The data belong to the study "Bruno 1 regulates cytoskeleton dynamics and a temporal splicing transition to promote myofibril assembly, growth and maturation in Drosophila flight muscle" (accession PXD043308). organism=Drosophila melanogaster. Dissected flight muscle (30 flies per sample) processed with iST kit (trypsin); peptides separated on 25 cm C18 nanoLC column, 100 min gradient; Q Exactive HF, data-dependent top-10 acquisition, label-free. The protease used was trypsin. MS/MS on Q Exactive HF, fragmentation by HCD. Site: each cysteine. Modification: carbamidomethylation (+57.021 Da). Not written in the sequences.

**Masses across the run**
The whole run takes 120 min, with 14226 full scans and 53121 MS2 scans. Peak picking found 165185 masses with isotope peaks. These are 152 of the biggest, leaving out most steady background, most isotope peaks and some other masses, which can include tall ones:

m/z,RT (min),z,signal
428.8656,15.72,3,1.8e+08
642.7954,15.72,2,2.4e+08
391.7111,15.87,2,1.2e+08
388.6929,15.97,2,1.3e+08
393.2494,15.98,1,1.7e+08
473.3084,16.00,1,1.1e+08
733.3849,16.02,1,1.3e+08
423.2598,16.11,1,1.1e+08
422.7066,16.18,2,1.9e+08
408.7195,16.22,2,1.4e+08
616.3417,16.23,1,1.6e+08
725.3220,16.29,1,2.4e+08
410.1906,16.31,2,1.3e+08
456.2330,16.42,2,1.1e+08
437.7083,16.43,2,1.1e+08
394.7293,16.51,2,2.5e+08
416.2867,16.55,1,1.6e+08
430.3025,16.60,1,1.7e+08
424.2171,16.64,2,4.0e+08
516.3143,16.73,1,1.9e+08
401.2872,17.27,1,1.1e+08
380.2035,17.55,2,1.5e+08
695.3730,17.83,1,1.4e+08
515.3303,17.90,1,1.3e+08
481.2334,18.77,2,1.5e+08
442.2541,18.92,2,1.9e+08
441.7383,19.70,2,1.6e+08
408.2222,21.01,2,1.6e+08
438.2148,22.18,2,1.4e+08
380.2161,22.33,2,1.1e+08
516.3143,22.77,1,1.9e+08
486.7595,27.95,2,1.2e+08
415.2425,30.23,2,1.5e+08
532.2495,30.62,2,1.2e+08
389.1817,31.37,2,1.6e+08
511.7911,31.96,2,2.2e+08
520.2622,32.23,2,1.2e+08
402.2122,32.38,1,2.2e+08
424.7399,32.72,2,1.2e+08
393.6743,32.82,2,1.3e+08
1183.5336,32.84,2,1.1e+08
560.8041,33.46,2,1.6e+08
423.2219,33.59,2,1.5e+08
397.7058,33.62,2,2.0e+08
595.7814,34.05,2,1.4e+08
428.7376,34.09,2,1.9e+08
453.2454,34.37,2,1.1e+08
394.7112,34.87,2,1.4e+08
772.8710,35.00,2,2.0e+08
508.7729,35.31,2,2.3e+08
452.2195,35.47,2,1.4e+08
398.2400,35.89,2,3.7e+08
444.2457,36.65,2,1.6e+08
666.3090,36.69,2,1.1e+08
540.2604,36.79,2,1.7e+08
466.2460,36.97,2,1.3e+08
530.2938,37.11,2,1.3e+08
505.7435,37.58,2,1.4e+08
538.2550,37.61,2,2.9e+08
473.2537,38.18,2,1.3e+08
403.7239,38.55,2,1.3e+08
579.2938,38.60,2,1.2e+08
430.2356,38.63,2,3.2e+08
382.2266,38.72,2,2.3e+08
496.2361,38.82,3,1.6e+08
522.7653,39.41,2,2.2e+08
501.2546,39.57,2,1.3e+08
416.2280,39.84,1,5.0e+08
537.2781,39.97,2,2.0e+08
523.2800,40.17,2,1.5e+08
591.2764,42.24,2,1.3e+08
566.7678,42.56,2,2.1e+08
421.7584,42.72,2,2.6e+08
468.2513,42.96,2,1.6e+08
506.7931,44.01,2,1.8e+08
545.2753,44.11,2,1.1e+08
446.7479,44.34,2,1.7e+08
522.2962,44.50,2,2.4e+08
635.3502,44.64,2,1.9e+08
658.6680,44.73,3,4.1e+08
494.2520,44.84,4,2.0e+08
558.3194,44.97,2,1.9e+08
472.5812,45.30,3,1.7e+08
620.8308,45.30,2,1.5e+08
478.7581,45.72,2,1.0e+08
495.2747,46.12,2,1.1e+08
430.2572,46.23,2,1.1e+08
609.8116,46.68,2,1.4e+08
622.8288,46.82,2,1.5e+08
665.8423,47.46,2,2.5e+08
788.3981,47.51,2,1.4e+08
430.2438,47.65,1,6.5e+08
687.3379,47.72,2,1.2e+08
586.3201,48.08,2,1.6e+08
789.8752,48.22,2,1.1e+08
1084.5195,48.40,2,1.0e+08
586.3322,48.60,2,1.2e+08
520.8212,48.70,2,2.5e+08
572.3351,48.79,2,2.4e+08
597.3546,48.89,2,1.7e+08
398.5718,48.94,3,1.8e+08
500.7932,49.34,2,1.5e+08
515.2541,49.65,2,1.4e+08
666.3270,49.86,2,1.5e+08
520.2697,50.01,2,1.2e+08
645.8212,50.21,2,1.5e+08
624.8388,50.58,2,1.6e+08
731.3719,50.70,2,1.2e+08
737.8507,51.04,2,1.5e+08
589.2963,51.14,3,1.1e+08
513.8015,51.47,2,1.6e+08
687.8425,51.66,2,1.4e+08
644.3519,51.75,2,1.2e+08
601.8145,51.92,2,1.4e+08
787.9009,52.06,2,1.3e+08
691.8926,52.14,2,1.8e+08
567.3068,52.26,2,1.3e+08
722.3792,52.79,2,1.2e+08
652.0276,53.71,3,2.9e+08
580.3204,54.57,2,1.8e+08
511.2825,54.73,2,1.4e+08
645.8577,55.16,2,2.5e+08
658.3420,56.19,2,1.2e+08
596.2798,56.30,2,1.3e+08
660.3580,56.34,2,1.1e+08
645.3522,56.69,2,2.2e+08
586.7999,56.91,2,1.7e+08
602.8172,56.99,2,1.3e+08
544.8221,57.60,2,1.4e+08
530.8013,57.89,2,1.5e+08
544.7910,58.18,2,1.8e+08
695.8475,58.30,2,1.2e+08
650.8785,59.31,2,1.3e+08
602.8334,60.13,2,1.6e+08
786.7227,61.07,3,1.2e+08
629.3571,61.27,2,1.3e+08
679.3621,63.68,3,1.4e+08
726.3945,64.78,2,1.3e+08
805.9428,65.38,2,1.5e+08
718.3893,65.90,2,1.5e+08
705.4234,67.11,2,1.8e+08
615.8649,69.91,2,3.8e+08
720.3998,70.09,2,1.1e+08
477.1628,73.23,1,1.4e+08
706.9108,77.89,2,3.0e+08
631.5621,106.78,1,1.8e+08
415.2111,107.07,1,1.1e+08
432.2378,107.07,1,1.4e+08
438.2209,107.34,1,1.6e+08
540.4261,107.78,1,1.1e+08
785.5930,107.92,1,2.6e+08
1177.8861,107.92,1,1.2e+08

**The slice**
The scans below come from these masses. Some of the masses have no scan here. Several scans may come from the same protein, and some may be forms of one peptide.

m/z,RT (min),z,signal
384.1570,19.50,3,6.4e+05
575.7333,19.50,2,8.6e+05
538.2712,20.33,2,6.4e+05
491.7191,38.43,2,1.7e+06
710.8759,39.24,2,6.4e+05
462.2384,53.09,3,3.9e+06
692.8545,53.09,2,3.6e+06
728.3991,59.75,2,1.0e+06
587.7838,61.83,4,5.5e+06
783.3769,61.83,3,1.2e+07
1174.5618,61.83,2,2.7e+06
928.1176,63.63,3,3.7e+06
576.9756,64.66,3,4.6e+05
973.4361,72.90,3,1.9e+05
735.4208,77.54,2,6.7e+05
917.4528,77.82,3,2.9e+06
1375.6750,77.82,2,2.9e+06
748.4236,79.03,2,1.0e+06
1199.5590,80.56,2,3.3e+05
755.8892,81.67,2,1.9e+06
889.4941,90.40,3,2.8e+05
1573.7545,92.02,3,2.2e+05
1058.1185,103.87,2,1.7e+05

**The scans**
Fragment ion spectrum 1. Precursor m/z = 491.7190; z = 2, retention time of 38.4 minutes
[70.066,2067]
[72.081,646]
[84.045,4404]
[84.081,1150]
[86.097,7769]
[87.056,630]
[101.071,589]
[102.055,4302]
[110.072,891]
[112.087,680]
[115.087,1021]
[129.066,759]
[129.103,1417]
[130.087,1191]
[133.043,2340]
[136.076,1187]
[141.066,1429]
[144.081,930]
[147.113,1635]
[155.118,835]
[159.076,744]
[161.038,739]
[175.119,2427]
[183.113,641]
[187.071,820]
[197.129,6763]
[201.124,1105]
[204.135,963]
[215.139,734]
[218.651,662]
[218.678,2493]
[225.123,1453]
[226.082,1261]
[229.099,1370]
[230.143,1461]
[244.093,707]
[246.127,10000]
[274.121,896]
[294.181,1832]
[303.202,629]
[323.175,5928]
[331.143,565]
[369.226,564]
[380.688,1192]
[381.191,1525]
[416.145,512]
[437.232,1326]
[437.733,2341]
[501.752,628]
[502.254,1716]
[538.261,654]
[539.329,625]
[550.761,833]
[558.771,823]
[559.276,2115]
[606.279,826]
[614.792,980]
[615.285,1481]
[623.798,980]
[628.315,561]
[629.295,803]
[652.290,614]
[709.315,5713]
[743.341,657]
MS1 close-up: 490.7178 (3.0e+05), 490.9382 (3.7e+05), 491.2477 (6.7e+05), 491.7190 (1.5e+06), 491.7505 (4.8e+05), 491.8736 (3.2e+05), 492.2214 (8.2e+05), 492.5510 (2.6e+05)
Fragment ions:
- 84.045: imm(E-H2O)
- 84.081: imm(K-NH3)
- 86.097: imm(L/I)
- 102.055: imm(E)
- 129.103: y1-H2O
- 130.087: y1-NH3
- 133.043: a1
- 147.113: y1
- 246.127: a2
- 274.121: b2
- 294.181: y2
- 331.143: b3
- 652.290: y6
- 709.315: y7
Suggested sequence: CLGGGDEFK
ID confidence: 0.70
Other contenders: other [0.30]
Source protein: Calcium-transporting ATPase sarcoplasmic/endoplasmic reticulum type (SERCA, P22700), if the peptide is right

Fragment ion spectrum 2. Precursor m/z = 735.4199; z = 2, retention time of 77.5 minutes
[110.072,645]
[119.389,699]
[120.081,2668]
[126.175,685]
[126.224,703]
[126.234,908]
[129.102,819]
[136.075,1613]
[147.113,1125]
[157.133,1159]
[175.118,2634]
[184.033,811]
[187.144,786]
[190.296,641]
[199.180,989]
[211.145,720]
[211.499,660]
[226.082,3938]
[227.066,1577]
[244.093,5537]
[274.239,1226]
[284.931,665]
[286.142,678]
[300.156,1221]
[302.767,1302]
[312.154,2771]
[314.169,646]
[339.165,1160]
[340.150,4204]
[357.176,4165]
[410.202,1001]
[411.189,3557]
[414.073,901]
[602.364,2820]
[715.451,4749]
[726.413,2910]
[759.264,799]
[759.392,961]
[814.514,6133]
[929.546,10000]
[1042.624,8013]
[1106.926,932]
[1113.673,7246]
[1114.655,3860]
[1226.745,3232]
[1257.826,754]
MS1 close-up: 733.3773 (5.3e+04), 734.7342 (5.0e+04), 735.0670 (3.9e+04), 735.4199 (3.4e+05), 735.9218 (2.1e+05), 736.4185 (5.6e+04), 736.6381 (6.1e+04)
Fragment ions:
- 175.118: y1
- 226.082: b2-H2O
- 227.066: b2-NH3
- 244.093: b2
- 300.156: internal DIA
- 339.165: b3-H2O
- 340.150: b3-NH3
- 357.176: b3
- 410.202: b4-H2O
- 411.189: b4-NH3
- 602.364: y5
- 715.451: y6
- 726.413: precursor-H2O(2+)
- 814.514: y7
- 929.546: y8
- 1042.624: y9
- 1113.673: y10
- 1226.745: y11
Suggested sequence: QDIALDVLNTIVR
ID confidence: 0.99
Source protein: Importin-9 (Ipo9, Q9VGP4)

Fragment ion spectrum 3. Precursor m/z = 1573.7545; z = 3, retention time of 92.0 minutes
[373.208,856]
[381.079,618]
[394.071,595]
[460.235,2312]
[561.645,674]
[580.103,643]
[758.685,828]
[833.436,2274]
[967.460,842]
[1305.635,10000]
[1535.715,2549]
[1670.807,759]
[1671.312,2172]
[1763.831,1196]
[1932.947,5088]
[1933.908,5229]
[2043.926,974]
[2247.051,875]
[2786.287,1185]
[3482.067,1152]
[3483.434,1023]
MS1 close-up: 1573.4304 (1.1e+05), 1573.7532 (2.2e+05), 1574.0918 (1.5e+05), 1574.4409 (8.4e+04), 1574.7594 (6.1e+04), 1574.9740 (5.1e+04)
Fragment ions: nothing assigned
Suggested sequence: unassigned

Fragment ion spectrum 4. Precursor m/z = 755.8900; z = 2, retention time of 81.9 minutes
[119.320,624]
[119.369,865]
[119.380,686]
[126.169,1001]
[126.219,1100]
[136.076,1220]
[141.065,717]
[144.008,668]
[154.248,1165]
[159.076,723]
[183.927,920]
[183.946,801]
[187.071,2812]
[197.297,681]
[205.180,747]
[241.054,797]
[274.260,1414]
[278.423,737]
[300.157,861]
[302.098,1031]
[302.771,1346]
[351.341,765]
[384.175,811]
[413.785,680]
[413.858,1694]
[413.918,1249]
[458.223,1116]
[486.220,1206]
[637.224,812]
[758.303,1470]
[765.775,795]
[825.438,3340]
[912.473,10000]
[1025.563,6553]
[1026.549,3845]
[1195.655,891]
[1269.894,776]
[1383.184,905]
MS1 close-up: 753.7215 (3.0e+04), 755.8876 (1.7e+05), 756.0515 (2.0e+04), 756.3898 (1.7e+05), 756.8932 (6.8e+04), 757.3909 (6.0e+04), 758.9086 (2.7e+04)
Fragment ions:
- 159.076: a2
- 187.071: b2
- 300.157: internal EGL
- 302.098: internal DEG
- 458.223: a5
- 486.220: b5
- 825.438: y6
- 912.473: y7
- 1025.563: y8
- 1195.655: y10
Suggested sequence: ADEGLISGWLFFR
ID confidence: 0.90
Source protein: Calcium-transporting ATPase sarcoplasmic/endoplasmic reticulum type (SERCA, P22700)

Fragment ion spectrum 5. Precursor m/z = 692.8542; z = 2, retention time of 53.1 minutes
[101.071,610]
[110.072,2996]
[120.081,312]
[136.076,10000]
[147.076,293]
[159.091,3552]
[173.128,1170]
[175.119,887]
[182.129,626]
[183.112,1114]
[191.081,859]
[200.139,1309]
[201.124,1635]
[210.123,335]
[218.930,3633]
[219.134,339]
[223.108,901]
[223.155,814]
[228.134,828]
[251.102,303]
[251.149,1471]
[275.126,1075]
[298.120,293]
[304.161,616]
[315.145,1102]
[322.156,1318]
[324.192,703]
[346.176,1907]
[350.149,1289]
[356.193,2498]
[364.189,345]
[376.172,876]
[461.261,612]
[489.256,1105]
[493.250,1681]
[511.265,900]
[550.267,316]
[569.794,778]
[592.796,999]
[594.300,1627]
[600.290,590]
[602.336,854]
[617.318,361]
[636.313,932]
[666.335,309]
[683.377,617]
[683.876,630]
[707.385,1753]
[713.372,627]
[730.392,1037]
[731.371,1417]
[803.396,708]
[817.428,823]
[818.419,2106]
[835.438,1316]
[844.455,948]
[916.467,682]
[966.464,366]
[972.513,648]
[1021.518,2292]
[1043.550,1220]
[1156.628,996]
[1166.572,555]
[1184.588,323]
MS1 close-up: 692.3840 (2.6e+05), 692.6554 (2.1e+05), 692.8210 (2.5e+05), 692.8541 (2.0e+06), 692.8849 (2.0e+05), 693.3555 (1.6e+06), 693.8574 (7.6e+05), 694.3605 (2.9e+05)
Fragment ions:
- 101.071: imm(Q)
- 110.072: imm(H)
- 136.076: imm(Y)
- 159.091: imm(W)
- 173.128: a2
- 183.112: b2-H2O
- 201.124: b2
- 219.134: y2
- 223.108: internal SY-CO
- 223.155: internal HL-CO
- 251.102: internal SY
- 251.149: internal HL
- 275.126: internal HH
- 315.145: internal WQ
- 322.156: internal YW-CO
- 346.176: b3-H2O
- 350.149: internal YW
- 356.193: y3
- 364.189: b3
- 376.172: internal THH
- 489.256: internal LTHH
- 493.250: y4
- 511.265: y8(2+)
- 550.267: b4
- 592.796: y9(2+)
- 594.300: y5
- 636.313: y10(2+)
- 707.385: y6
- 817.428: y7-H2O
- 818.419: y7-NH3
- 835.438: y7
- 1021.518: y8
- 1166.572: b9
- 1184.588: y9
Suggested sequence: LSYWQLTHHLS
ID confidence: 0.99
Source protein: Calcium-transporting ATPase sarcoplasmic/endoplasmic reticulum type (SERCA, P22700)

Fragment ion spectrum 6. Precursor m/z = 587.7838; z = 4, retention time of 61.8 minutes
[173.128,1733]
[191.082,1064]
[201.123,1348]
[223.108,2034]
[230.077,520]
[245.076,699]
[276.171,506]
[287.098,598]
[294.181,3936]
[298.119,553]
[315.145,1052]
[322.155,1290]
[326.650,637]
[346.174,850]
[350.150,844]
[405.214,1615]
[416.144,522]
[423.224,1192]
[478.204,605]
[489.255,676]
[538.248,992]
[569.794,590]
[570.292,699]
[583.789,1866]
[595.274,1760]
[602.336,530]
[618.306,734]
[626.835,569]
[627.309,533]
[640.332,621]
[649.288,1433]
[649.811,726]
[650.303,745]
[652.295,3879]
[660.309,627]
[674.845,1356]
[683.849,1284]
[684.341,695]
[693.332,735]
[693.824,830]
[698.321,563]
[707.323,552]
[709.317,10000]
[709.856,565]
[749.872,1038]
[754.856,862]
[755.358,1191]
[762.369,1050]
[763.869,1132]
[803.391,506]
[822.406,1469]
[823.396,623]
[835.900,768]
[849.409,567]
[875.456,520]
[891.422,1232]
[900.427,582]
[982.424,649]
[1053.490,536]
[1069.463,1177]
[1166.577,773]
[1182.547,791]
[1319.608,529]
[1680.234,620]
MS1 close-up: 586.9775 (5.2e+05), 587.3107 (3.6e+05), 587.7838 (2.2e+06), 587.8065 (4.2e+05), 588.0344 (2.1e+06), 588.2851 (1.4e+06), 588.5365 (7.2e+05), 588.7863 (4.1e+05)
Relative to scan 5, this peptide measures about 963.41 Da heavier. The peaks in common include scan 5's b2 and b9. Moved by the same mass: that scan's y2 to 1182.547 (y11 here), y3 to 1319.608 (y12 here).
Fragment ions:
- 173.128: a2
- 201.123: b2
- 230.077: internal GGD
- 245.076: internal DE
- 276.171: y2-H2O
- 287.098: internal GGGD
- 294.181: y2
- 315.145: internal WQ
- 322.155: internal YW-CO
- 326.650: y6(2+)
- 346.174: b3-H2O
- 350.150: internal YW
- 405.214: y3-H2O
- 423.224: y3
- 489.255: internal LTHH
- 538.248: y4
- 583.789: b9(2+)
- 595.274: y5
- 640.332: b10(2+)
- 652.295: y6
- 660.309: y12(2+)
- 674.845: b11-H2O(2+)
- 683.849: b11(2+)
- 709.317: y7
- 754.856: b12-H2O(2+)
- 755.358: b12-NH3(2+)
- 763.869: b12(2+)
- 822.406: y8
- 835.900: y15(2+)
- 891.422: y16-NH3(2+)
- 982.424: y9
- 1069.463: y10
- 1166.577: b9
- 1182.547: y11
- 1319.608: y12
Suggested sequence: LSYWQLTHHLSCLGGGDEFK
ID confidence: 0.99
Source protein: Calcium-transporting ATPase sarcoplasmic/endoplasmic reticulum type (SERCA, P22700)

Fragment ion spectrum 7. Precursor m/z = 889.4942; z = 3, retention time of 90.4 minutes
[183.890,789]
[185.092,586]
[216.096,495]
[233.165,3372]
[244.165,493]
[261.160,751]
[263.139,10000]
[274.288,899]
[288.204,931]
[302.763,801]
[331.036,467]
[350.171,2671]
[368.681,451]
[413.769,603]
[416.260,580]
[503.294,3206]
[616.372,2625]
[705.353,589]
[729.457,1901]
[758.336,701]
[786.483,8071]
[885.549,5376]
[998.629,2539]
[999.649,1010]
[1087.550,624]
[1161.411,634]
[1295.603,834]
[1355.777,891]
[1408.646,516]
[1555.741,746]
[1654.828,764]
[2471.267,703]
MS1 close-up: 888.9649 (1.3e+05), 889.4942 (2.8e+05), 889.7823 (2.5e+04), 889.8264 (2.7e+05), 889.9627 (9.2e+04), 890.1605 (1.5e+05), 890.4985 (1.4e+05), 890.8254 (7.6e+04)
Fragment ions:
- 216.096: internal SQ
- 233.165: a2
- 261.160: b2
- 288.204: y2
- 416.260: y3
- 503.294: y4
- 616.372: y5
- 729.457: y6
- 786.483: y7
- 885.549: y8
- 998.629: y9
- 1355.777: y12
- 1555.741: b14
Suggested sequence: FIETSVGINHNVDELLVGLLSQIR
ID confidence: 0.90
Source protein: Rad, Gem/Kir family member 1, isoform B (Rgk1, A1ZBJ6)

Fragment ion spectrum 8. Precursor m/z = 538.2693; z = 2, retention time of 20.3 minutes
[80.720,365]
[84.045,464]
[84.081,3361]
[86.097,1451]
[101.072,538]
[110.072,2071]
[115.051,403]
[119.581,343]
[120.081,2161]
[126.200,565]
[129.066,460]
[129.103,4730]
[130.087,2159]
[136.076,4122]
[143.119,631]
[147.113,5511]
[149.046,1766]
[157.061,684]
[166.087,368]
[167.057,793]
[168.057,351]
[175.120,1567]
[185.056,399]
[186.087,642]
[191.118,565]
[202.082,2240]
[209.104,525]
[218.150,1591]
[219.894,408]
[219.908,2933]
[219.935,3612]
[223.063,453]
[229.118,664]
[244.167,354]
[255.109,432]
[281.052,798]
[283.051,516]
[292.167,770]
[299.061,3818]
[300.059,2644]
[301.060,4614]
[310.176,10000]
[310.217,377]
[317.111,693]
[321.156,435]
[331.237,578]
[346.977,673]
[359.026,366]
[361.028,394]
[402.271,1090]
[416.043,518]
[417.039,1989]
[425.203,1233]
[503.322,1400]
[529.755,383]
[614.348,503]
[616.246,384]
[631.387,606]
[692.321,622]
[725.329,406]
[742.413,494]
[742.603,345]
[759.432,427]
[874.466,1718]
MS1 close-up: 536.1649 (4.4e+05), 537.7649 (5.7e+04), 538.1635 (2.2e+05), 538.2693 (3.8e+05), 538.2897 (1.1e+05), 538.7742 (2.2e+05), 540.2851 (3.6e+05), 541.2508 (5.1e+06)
Fragment ions:
- 84.045: imm(Q-NH3)
- 84.081: imm(K-NH3)
- 86.097: imm(L/I)
- 101.072: imm(Q)
- 129.103: y1-H2O
- 130.087: y1-NH3
- 147.113: y1
- 185.056: b2-NH3
- 202.082: b2
- 218.150: y2
- 317.111: b3
- 331.237: y3
- 402.271: y4
- 503.322: y5
- 529.755: precursor-NH3(2+)
- 614.348: y6-NH3
- 631.387: y6
- 742.413: y7-NH3
- 759.432: y7
- 874.466: y8
Suggested sequence: SNDQQTALAK
ID confidence: 0.90
Source protein: FI22814p1 (CG12288-RA, S5NID7)

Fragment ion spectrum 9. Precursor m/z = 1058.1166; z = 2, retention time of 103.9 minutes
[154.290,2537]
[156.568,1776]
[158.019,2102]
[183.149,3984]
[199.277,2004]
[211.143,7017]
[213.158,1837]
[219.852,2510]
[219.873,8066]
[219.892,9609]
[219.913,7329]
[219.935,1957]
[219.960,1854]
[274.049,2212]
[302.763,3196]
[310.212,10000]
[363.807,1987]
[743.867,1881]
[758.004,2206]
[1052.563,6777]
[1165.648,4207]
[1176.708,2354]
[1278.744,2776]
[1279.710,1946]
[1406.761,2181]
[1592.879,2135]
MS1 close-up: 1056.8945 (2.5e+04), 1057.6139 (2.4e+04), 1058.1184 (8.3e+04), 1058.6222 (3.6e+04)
Fragment ions:
- 213.158: b2
- 310.212: b3
- 1052.563: y9
- 1165.648: y10
- 1278.744: y11
- 1406.761: y12
- 1592.879: y13
Suggested sequence: VLPIVWQLLTQIAETYVK via the M+1 peak
ID confidence: 0.90
Source protein: Importin-9 (Ipo9, Q9VGP4)

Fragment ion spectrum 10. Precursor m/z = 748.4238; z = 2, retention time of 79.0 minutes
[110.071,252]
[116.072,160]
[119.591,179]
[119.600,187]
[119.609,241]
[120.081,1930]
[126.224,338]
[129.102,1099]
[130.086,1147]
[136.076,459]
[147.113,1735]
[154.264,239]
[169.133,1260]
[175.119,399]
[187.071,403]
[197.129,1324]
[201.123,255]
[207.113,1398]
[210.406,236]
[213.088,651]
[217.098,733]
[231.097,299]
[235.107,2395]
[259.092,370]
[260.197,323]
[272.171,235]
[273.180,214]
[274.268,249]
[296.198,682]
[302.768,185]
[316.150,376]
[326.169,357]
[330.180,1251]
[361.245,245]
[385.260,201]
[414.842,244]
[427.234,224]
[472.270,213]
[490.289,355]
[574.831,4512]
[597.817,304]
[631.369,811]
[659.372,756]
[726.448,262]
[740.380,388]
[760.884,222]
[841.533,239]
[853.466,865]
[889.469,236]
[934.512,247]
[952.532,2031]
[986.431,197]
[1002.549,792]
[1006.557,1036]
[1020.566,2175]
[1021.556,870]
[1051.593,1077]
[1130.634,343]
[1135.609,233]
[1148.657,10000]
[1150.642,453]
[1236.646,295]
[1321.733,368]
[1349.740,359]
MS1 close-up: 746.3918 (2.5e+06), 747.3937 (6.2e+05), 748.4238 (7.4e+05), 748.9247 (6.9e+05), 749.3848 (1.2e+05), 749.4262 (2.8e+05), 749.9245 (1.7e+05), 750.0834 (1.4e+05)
Fragment ions:
- 120.081: imm(F)
- 129.102: y1-H2O
- 130.086: y1-NH3
- 147.113: y1
- 169.133: internal PV-CO
- 197.129: internal PV
- 201.123: internal SI
- 207.113: a2
- 213.088: internal ET-H2O
- 217.098: b2-H2O
- 231.097: internal ET
- 235.107: b2
- 260.197: y2
- 296.198: internal PVV
- 330.180: b3-H2O
- 361.245: y3
- 427.234: y7(2+)
- 490.289: y4
- 574.831: y10(2+)
- 631.369: y11(2+)
- 659.372: internal PVVLLD[+21.9819]
- 740.380: y6
- 853.466: y7
- 934.512: y8-H2O
- 952.532: y8
- 1006.557: b9
- 1051.593: y9
- 1130.634: y10-H2O
- 1135.609: b10
- 1148.657: y10
- 1236.646: b11
- 1321.733: a12
- 1349.740: b12
Suggested sequence: FSIPVVLLDETLK with a sodium ion in place of a proton (+21.982 Da) (unlocalised)
ID confidence: 0.90
Source protein: Calcium-transporting ATPase sarcoplasmic/endoplasmic reticulum type (SERCA, P22700)

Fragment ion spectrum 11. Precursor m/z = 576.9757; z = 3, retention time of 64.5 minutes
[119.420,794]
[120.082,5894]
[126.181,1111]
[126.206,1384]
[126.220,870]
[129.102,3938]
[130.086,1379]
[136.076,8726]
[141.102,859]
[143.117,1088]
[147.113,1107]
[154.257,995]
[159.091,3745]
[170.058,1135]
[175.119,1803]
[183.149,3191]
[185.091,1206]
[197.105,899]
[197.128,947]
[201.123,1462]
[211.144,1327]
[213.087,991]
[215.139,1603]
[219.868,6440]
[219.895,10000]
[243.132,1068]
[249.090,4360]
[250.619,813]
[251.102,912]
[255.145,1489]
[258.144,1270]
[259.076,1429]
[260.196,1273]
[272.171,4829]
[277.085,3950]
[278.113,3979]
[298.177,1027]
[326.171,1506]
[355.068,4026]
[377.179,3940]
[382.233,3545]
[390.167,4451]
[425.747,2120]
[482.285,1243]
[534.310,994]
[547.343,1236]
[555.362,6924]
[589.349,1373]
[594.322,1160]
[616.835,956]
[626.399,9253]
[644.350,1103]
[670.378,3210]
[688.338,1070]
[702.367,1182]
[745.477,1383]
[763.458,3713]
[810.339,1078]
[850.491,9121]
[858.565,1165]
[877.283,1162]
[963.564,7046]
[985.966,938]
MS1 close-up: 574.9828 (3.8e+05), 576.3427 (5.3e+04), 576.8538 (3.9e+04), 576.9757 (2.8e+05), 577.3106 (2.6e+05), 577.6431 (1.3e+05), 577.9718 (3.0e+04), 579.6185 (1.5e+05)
Fragment ions:
- 136.076: imm(Y)
- 175.119: y1
- 183.149: internal IP-CO
- 201.123: internal LS
- 211.144: internal IP
- 213.087: b2-CH4SO
- 215.139: internal EI-CO
- 243.132: internal EI
- 249.090: a2
- 255.145: y2-NH3
- 259.076: b2-H2O
- 272.171: y2
- 277.085: b2
- 278.113: internal YN
- 326.171: b3-CH4SO
- 377.179: internal YNV
- 382.233: y7(2+)
- 390.167: b3
- 425.747: y8(2+)
- 482.285: y9(2+)
- 555.362: y5
- 626.399: y6
- 670.378: y12(2+)
- 763.458: y7
- 850.491: y8
- 963.564: y9
Suggested sequence: M[+15.9949]EIYNVLSHAGLIPR
ID confidence: 0.99
Source protein: FI16804p1 (Dmel\CG14397, E1JHN0)

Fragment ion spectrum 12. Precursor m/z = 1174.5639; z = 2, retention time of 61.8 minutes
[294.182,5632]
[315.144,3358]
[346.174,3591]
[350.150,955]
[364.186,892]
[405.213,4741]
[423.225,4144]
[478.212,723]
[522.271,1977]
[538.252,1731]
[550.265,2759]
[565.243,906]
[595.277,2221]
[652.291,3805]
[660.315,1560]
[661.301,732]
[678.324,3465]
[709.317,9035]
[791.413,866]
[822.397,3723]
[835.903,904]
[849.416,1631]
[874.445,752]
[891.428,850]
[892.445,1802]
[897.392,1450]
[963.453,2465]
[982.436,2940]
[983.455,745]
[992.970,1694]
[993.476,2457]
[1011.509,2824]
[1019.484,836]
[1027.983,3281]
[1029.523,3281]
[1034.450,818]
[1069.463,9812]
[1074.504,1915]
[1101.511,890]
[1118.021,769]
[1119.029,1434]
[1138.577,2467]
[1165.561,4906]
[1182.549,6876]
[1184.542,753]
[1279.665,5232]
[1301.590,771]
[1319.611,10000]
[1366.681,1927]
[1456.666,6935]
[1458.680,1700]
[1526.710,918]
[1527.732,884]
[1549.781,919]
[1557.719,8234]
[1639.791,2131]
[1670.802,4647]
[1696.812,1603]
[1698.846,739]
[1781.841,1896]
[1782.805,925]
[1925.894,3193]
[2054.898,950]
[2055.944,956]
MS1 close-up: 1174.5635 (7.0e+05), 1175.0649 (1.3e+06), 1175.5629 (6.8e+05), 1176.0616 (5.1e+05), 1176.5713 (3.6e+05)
Same neutral mass as scan 6, at another charge and at about the same time. The peaks in common include that scan's y7, y8, y9, y10, y11, y12, y12(2+) and y15(2+).
Fragment ions:
- 294.182: y2
- 315.144: internal WQ
- 346.174: b3-H2O
- 350.150: internal YW
- 364.186: b3
- 405.213: y3-H2O
- 423.225: y3
- 478.212: internal YWQ
- 522.271: a4
- 538.252: y4
- 550.265: b4
- 565.243: internal SYWQ
- 595.277: y5
- 652.291: y6
- 660.315: y12(2+)
- 661.301: b5-NH3
- 678.324: b5
- 709.317: y7
- 791.413: b6
- 822.397: y8
- 835.903: y15(2+)
- 874.445: b7-H2O
- 891.428: y16-NH3(2+)
- 892.445: b7
- 963.453: b17(2+)
- 982.436: y9
- 992.970: y17(2+)
- 993.476: y17(2+) iso1
- 1011.509: b8-H2O
- 1027.983: b18(2+)
- 1029.523: b8
- 1069.463: y10
- 1074.504: y18(2+)
- 1101.511: b19(2+)
- 1118.021: y19(2+)
- 1165.561: precursor-H2O(2+)
- 1182.549: y11
- 1279.665: b10
- 1301.590: y12-H2O
- 1319.611: y12
- 1366.681: b11
- 1456.666: y13
- 1526.710: b12
- 1557.719: y14
- 1639.791: b13
- 1670.802: y15
- 1696.812: b14
- 1781.841: y16-NH3
- 1925.894: b17
Suggested sequence: LSYWQLTHHLSCLGGGDEFK
ID confidence: 0.99
Source protein: Calcium-transporting ATPase sarcoplasmic/endoplasmic reticulum type (SERCA, P22700)

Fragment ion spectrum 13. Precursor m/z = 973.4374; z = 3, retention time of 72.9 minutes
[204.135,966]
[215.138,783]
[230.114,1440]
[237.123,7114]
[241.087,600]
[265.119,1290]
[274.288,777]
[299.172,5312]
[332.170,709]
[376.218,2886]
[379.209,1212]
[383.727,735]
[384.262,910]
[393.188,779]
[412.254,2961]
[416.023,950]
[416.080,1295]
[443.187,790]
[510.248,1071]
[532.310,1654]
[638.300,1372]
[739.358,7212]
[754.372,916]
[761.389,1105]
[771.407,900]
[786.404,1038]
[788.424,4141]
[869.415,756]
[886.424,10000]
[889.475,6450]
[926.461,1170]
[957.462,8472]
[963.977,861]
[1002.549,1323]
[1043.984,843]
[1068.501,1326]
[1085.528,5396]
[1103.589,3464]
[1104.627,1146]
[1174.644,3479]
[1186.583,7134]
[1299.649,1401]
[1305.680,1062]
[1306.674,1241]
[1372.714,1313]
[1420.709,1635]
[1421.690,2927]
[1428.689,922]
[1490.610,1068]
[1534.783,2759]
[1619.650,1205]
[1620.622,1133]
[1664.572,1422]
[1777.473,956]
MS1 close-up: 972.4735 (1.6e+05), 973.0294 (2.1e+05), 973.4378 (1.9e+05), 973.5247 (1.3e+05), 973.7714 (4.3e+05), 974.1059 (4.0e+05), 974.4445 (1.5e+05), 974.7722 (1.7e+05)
Fragment ions:
- 215.138: internal LT
- 230.114: internal TQ
- 237.123: a2
- 265.119: b2
- 379.209: y3
- 510.248: y4
- 638.300: y5
- 739.358: y6
- 886.424: y7
- 957.462: y8
- 1068.501: y9-NH3
- 1085.528: y9
- 1186.583: y10
- 1299.649: y11
- 1428.689: y12
- 1490.610: b13
- 1619.650: b14
Suggested sequence: TYDQDSSGHIEEQELTQAFTQMGFR
ID confidence: 0.90
Source protein: GH27120p (Pef, Q7K2L7)
Further peaks fit a co-eluting peptide: ANIILDMATLTGAQGVATGK/2 at m/z 973.03, with y2 204.135, b3 299.172, y4 376.218, b4 412.254, y6 532.310, b7 771.407, y9 788.424, y10 889.475, y13 1174.644, y14 1305.680, y15 1420.709

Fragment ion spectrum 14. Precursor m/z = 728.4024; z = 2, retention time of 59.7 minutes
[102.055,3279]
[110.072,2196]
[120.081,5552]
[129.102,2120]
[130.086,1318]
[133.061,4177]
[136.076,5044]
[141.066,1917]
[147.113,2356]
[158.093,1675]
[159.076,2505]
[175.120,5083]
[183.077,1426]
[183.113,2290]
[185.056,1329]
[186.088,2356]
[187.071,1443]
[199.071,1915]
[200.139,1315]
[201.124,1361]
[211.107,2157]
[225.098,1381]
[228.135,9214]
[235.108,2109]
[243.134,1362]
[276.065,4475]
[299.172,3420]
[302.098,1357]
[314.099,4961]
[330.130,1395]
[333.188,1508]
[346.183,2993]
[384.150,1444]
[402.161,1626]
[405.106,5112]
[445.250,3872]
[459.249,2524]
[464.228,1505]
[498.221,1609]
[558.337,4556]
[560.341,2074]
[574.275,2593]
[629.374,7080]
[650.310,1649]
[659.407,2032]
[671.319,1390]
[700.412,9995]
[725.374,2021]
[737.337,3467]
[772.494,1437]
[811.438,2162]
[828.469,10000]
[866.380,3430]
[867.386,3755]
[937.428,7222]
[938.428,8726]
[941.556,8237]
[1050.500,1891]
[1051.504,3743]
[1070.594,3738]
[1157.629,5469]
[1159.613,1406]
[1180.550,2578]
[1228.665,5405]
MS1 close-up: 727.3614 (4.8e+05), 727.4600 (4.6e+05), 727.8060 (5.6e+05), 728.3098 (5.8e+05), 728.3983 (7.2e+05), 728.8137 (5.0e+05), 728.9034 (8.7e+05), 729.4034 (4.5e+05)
Fragment ions:
- 102.055: imm(E)
- 141.066: internal AS-H2O
- 158.093: y1-NH3
- 159.076: internal AS
- 175.120: y1
- 186.088: internal NA
- 200.139: a2
- 211.107: b2-NH3
- 228.135: b2
- 243.134: internal EL
- 299.172: b3
- 346.183: y3
- 402.161: internal NASE
- 445.250: y4
- 498.221: b5-NH3
- 558.337: y5
- 629.374: y6
- 700.412: y7
- 811.438: y8-NH3
- 828.469: y8
- 941.556: y9
- 1070.594: y10
- 1157.629: y11
- 1228.665: y12
Suggested sequence: INASELQAALVNGR
ID confidence: 0.99
Source protein: GH27120p (Pef, Q7K2L7)

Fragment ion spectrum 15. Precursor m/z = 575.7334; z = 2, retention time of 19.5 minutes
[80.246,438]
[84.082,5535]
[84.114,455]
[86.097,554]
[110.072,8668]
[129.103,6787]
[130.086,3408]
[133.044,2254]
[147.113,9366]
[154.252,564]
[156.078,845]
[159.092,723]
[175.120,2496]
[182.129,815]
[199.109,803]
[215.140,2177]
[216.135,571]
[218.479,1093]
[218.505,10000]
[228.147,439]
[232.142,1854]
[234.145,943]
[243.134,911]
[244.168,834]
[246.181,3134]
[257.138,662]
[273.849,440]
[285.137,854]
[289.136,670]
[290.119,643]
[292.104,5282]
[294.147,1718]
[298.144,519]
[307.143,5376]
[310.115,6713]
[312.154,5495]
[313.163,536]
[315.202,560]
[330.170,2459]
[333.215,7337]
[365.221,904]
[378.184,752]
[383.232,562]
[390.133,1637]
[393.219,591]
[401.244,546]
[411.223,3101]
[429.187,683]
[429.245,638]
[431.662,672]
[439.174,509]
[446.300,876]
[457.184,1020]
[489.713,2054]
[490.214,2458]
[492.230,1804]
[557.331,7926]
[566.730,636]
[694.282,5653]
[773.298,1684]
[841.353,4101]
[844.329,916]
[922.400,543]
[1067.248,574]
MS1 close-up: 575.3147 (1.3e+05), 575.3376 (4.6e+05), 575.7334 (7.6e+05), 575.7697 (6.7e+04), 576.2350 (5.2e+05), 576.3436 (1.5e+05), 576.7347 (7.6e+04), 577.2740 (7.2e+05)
Fragment ions:
- 84.082: imm(K-NH3)
- 110.072: imm(H)
- 129.103: y1-H2O
- 130.086: y1-NH3
- 133.044: imm(C(cam))
- 147.113: y1
- 257.138: internal HF-CO
- 285.137: internal HF
- 289.136: y2-H2O
- 290.119: y2-NH3
- 292.104: b3-H2O
- 307.143: y2
- 310.115: b3
- 378.184: y3
- 429.187: a4
- 439.174: b4-H2O
- 457.184: b4
- 489.713: y8(2+)
- 490.214: y8(2+) iso1
- 492.230: y4
- 566.730: precursor-H2O(2+)
- 694.282: y6
- 773.298: b7
- 841.353: y7
- 844.329: b8
Suggested sequence: GDHFSDNACK
ID confidence: 0.99
Source protein: GH27120p (Pef, Q7K2L7)

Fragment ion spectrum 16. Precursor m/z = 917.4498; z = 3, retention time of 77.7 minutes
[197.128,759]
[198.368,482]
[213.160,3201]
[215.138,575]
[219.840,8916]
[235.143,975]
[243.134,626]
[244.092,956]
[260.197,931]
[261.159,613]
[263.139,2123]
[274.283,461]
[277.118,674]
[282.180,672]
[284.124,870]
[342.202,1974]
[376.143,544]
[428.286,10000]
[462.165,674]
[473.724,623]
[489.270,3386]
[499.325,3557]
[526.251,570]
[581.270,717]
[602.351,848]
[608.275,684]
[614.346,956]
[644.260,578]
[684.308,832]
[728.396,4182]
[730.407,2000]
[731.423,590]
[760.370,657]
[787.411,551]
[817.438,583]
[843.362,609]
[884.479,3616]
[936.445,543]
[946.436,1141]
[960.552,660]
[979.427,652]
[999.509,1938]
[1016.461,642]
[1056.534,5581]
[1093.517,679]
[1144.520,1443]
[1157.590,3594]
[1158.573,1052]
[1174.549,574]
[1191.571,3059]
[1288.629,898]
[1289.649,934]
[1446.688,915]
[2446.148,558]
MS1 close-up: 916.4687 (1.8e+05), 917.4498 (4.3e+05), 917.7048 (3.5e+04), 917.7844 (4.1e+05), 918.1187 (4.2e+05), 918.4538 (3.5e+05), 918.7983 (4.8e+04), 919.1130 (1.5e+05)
Fragment ions:
- 213.160: b2
- 215.138: internal EI-CO
- 243.134: internal EI
- 244.092: internal NE
- 260.197: y2
- 261.159: internal FL
- 277.118: internal EF
- 282.180: internal PAL
- 284.124: internal DAP
- 342.202: b3
- 428.286: y4
- 462.165: internal SMNE
- 489.270: b4
- 499.325: y5
- 602.351: b5
- 614.346: y6
- 728.396: y7
- 730.407: b6
- 817.438: b7
- 884.479: y9
- 999.509: y10
- 1056.534: y11
- 1157.590: y12
- 1174.549: b10-NH3
- 1191.571: b10
- 1288.629: y13
- 1446.688: y15
Suggested sequence: IVEFLQSMNEISAMTGDGVNDAPALK
ID confidence: 0.99
Source protein: Calcium-transporting ATPase sarcoplasmic/endoplasmic reticulum type (SERCA, P22700)

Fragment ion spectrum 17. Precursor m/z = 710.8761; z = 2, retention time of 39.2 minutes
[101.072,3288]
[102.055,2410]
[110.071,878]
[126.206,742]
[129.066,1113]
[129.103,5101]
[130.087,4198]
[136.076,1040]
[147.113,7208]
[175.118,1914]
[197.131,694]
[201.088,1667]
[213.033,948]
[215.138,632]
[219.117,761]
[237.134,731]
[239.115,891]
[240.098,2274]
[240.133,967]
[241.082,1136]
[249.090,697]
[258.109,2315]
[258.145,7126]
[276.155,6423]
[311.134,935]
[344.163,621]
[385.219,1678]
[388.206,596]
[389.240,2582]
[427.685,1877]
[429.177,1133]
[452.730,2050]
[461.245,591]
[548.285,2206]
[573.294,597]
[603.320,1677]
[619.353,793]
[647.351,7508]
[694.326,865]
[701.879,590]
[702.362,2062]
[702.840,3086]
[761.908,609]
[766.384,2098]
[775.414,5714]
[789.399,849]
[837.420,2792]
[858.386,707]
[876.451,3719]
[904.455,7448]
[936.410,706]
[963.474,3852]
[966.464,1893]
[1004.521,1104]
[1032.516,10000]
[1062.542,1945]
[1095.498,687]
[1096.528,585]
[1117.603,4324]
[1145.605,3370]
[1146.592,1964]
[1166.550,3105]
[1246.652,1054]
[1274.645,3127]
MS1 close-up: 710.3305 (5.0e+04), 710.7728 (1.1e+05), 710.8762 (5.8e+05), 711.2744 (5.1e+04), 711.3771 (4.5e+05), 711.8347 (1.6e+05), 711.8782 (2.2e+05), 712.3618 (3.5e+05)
Fragment ions:
- 101.072: imm(Q)
- 102.055: imm(E)
- 129.103: y1-H2O
- 130.087: y1-NH3
- 136.076: imm(Y)
- 147.113: y1
- 240.098: internal QE-H2O
- 258.109: internal QE
- 258.145: y2-H2O
- 276.155: y2
- 385.219: b3
- 388.206: b6(2+)
- 389.240: y3
- 452.730: b7(2+)
- 548.285: b4
- 573.294: b9(2+)
- 619.353: a5
- 647.351: b5
- 701.879: precursor-H2O(2+)
- 702.362: precursor-NH3(2+)
- 775.414: b6
- 904.455: b7
- 1004.521: a8
- 1032.516: b8
- 1117.603: a9
- 1145.605: b9
- 1246.652: y10-H2O
- 1274.645: b10
Suggested sequence: RVEYVQEQIEK
ID confidence: 0.99
Source protein: Probable prefoldin subunit 5 (Pfdn5, Q9VCZ8)
Further peaks fit a co-eluting peptide: QQAEEAYNNLSR/2 at m/z 711.83, with y1 175.118, y5 603.320, y6 766.384, y7 837.420, y8 966.464, y10 1166.550

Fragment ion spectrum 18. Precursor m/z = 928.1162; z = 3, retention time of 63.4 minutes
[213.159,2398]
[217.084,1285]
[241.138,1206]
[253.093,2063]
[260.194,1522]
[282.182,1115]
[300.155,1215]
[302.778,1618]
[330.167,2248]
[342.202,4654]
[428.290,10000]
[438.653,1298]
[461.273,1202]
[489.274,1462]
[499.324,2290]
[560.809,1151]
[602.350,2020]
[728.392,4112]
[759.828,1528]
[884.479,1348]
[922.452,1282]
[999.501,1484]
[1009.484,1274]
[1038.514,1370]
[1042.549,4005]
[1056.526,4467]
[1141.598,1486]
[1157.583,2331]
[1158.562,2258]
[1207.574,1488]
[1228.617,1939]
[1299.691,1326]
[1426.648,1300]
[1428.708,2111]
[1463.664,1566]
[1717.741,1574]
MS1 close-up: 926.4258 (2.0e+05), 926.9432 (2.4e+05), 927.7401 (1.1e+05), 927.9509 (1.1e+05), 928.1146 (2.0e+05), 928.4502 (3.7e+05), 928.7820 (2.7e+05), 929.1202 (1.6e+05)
Relative to scan 16, the neutral mass is about 32.00 Da heavier. The peaks in common include that scan's y2, y4, y5, y7, y9, y10, y11 and y12.
Fragment ions:
- 213.159: b2
- 260.194: y2
- 282.182: internal PAL
- 330.167: internal EIS
- 342.202: b3
- 428.290: y4
- 461.273: a4
- 489.274: b4
- 499.324: y5
- 602.350: b5
- 728.392: y7
- 884.479: y9
- 922.452: precursor-NH3(3+)
- 999.501: y10
- 1038.514: y11-H2O
- 1056.526: y11
- 1157.583: y12
- 1207.574: b10
Suggested sequence: IVEFLQSM[+15.9949]NEISAM[+15.9949]TGDGVNDAPALK
ID confidence: 0.99
Source protein: Calcium-transporting ATPase sarcoplasmic/endoplasmic reticulum type (SERCA, P22700)

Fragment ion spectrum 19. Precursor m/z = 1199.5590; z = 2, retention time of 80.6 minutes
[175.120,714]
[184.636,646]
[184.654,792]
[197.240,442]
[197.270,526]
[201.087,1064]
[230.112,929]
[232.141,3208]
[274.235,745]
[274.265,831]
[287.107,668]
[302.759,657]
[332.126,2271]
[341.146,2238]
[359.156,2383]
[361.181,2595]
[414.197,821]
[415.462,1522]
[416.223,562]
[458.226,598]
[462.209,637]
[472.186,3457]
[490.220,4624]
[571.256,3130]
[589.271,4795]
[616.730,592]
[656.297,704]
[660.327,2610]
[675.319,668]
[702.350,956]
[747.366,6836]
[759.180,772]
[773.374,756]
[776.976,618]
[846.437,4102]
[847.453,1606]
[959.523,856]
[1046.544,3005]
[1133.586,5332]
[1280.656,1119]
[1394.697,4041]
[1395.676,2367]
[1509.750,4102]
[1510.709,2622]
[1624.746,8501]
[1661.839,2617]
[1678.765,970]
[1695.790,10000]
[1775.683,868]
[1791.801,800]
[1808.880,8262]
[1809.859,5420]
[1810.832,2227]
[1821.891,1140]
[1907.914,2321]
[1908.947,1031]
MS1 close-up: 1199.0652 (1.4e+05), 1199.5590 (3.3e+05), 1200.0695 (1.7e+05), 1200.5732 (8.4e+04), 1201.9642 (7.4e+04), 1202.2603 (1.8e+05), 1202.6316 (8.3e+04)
Fragment ions:
- 175.120: y1
- 201.087: internal AE
- 230.112: b3
- 232.141: y2
- 332.126: internal AEM
- 341.146: b4-H2O
- 359.156: b4
- 361.181: y3
- 472.186: b5-H2O
- 490.220: y4
- 571.256: b6-H2O
- 589.271: b6
- 660.327: y6
- 702.350: b7
- 747.366: y7
- 846.437: y8
- 959.523: y9
- 1046.544: y10
- 1133.586: y11
- 1280.656: y12
- 1394.697: y13
- 1624.746: y15
- 1678.765: y16-NH3
- 1695.790: y16
- 1791.801: b18-NH3
- 1808.880: y17
- 1907.914: b19
Suggested sequence: SAAEMVLADDNFSSIVSAVEEGR via the M+1 peak
ID confidence: 0.80
Other contenders: SAAEMVLADDN[+0.9840]FSSIVSAVEEGR [0.10]
The extra dalton could be deamidation or an isotope peak.
Source protein: Calcium-transporting ATPase sarcoplasmic/endoplasmic reticulum type (SERCA, P22700)

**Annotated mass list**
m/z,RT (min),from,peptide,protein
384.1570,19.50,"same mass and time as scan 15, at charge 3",GDHFSDNACK,Pef
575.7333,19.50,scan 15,GDHFSDNACK,Pef
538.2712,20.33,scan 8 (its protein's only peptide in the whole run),SNDQQTALAK,FI22814p1 (S5NID7) (rests on one peptide)
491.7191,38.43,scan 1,CLGGGDEFK (uncertain),"SERCA, if the peptide is right"
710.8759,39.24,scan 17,RVEYVQEQIEK,Pfdn5
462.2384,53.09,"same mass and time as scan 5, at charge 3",LSYWQLTHHLS,SERCA
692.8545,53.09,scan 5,LSYWQLTHHLS,SERCA
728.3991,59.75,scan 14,INASELQAALVNGR,Pef
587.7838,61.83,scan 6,LSYWQLTHHLSCLGGGDEFK,SERCA
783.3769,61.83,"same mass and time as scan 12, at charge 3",LSYWQLTHHLSCLGGGDEFK,SERCA
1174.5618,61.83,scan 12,LSYWQLTHHLSCLGGGDEFK,SERCA
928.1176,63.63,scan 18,IVEFLQSM[+15.9949]NEISAM[+15.9949]TGDGVNDAPALK,SERCA
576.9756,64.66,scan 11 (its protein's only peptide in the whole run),M[+15.9949]EIYNVLSHAGLIPR,FI16804p1 (E1JHN0) (rests on one peptide)
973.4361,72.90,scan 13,TYDQDSSGHIEEQELTQAFTQMGFR,Pef
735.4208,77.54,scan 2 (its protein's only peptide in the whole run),QDIALDVLNTIVR,Ipo9 (rests on one peptide)
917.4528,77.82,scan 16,IVEFLQSMNEISAMTGDGVNDAPALK,SERCA
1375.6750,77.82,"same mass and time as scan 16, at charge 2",IVEFLQSMNEISAMTGDGVNDAPALK,SERCA
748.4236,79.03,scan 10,FSIPVVLLDETLK + a sodium ion in place of a proton (+21.982 Da) (site open),SERCA
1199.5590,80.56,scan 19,SAAEMVLADDNFSSIVSAVEEGR via the M+1 peak (uncertain),SERCA
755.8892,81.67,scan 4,ADEGLISGWLFFR,SERCA
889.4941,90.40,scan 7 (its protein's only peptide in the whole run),FIETSVGINHNVDELLVGLLSQIR,Rgk1 (rests on one peptide)
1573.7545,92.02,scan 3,unknown,-
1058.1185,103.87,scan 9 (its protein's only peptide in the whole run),VLPIVWQLLTQIAETYVK via the M+1 peak,Ipo9 (rests on one peptide)

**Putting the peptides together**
- Scans 2 and 9: 2 peptides of Importin-9 (Ipo9, Q9VGP4). These scans cover residues 281-298 and 659-671 of its 1018 residues.
- Scans 4, 5, 6, 10, 12, 16, 18 and 19: 6 peptides of Calcium-transporting ATPase sarcoplasmic/endoplasmic reticulum type (SERCA, P22700). These scans cover residues 687-712, 729-751, 824-836, 865-884 and 973-985 of its 1020 residues. Scan 1 may belong here too.
- Scans 13, 14 and 15: 3 peptides of GH27120p (Pef, Q7K2L7). These scans cover residues 50-73 and 108-132 of its 199 residues.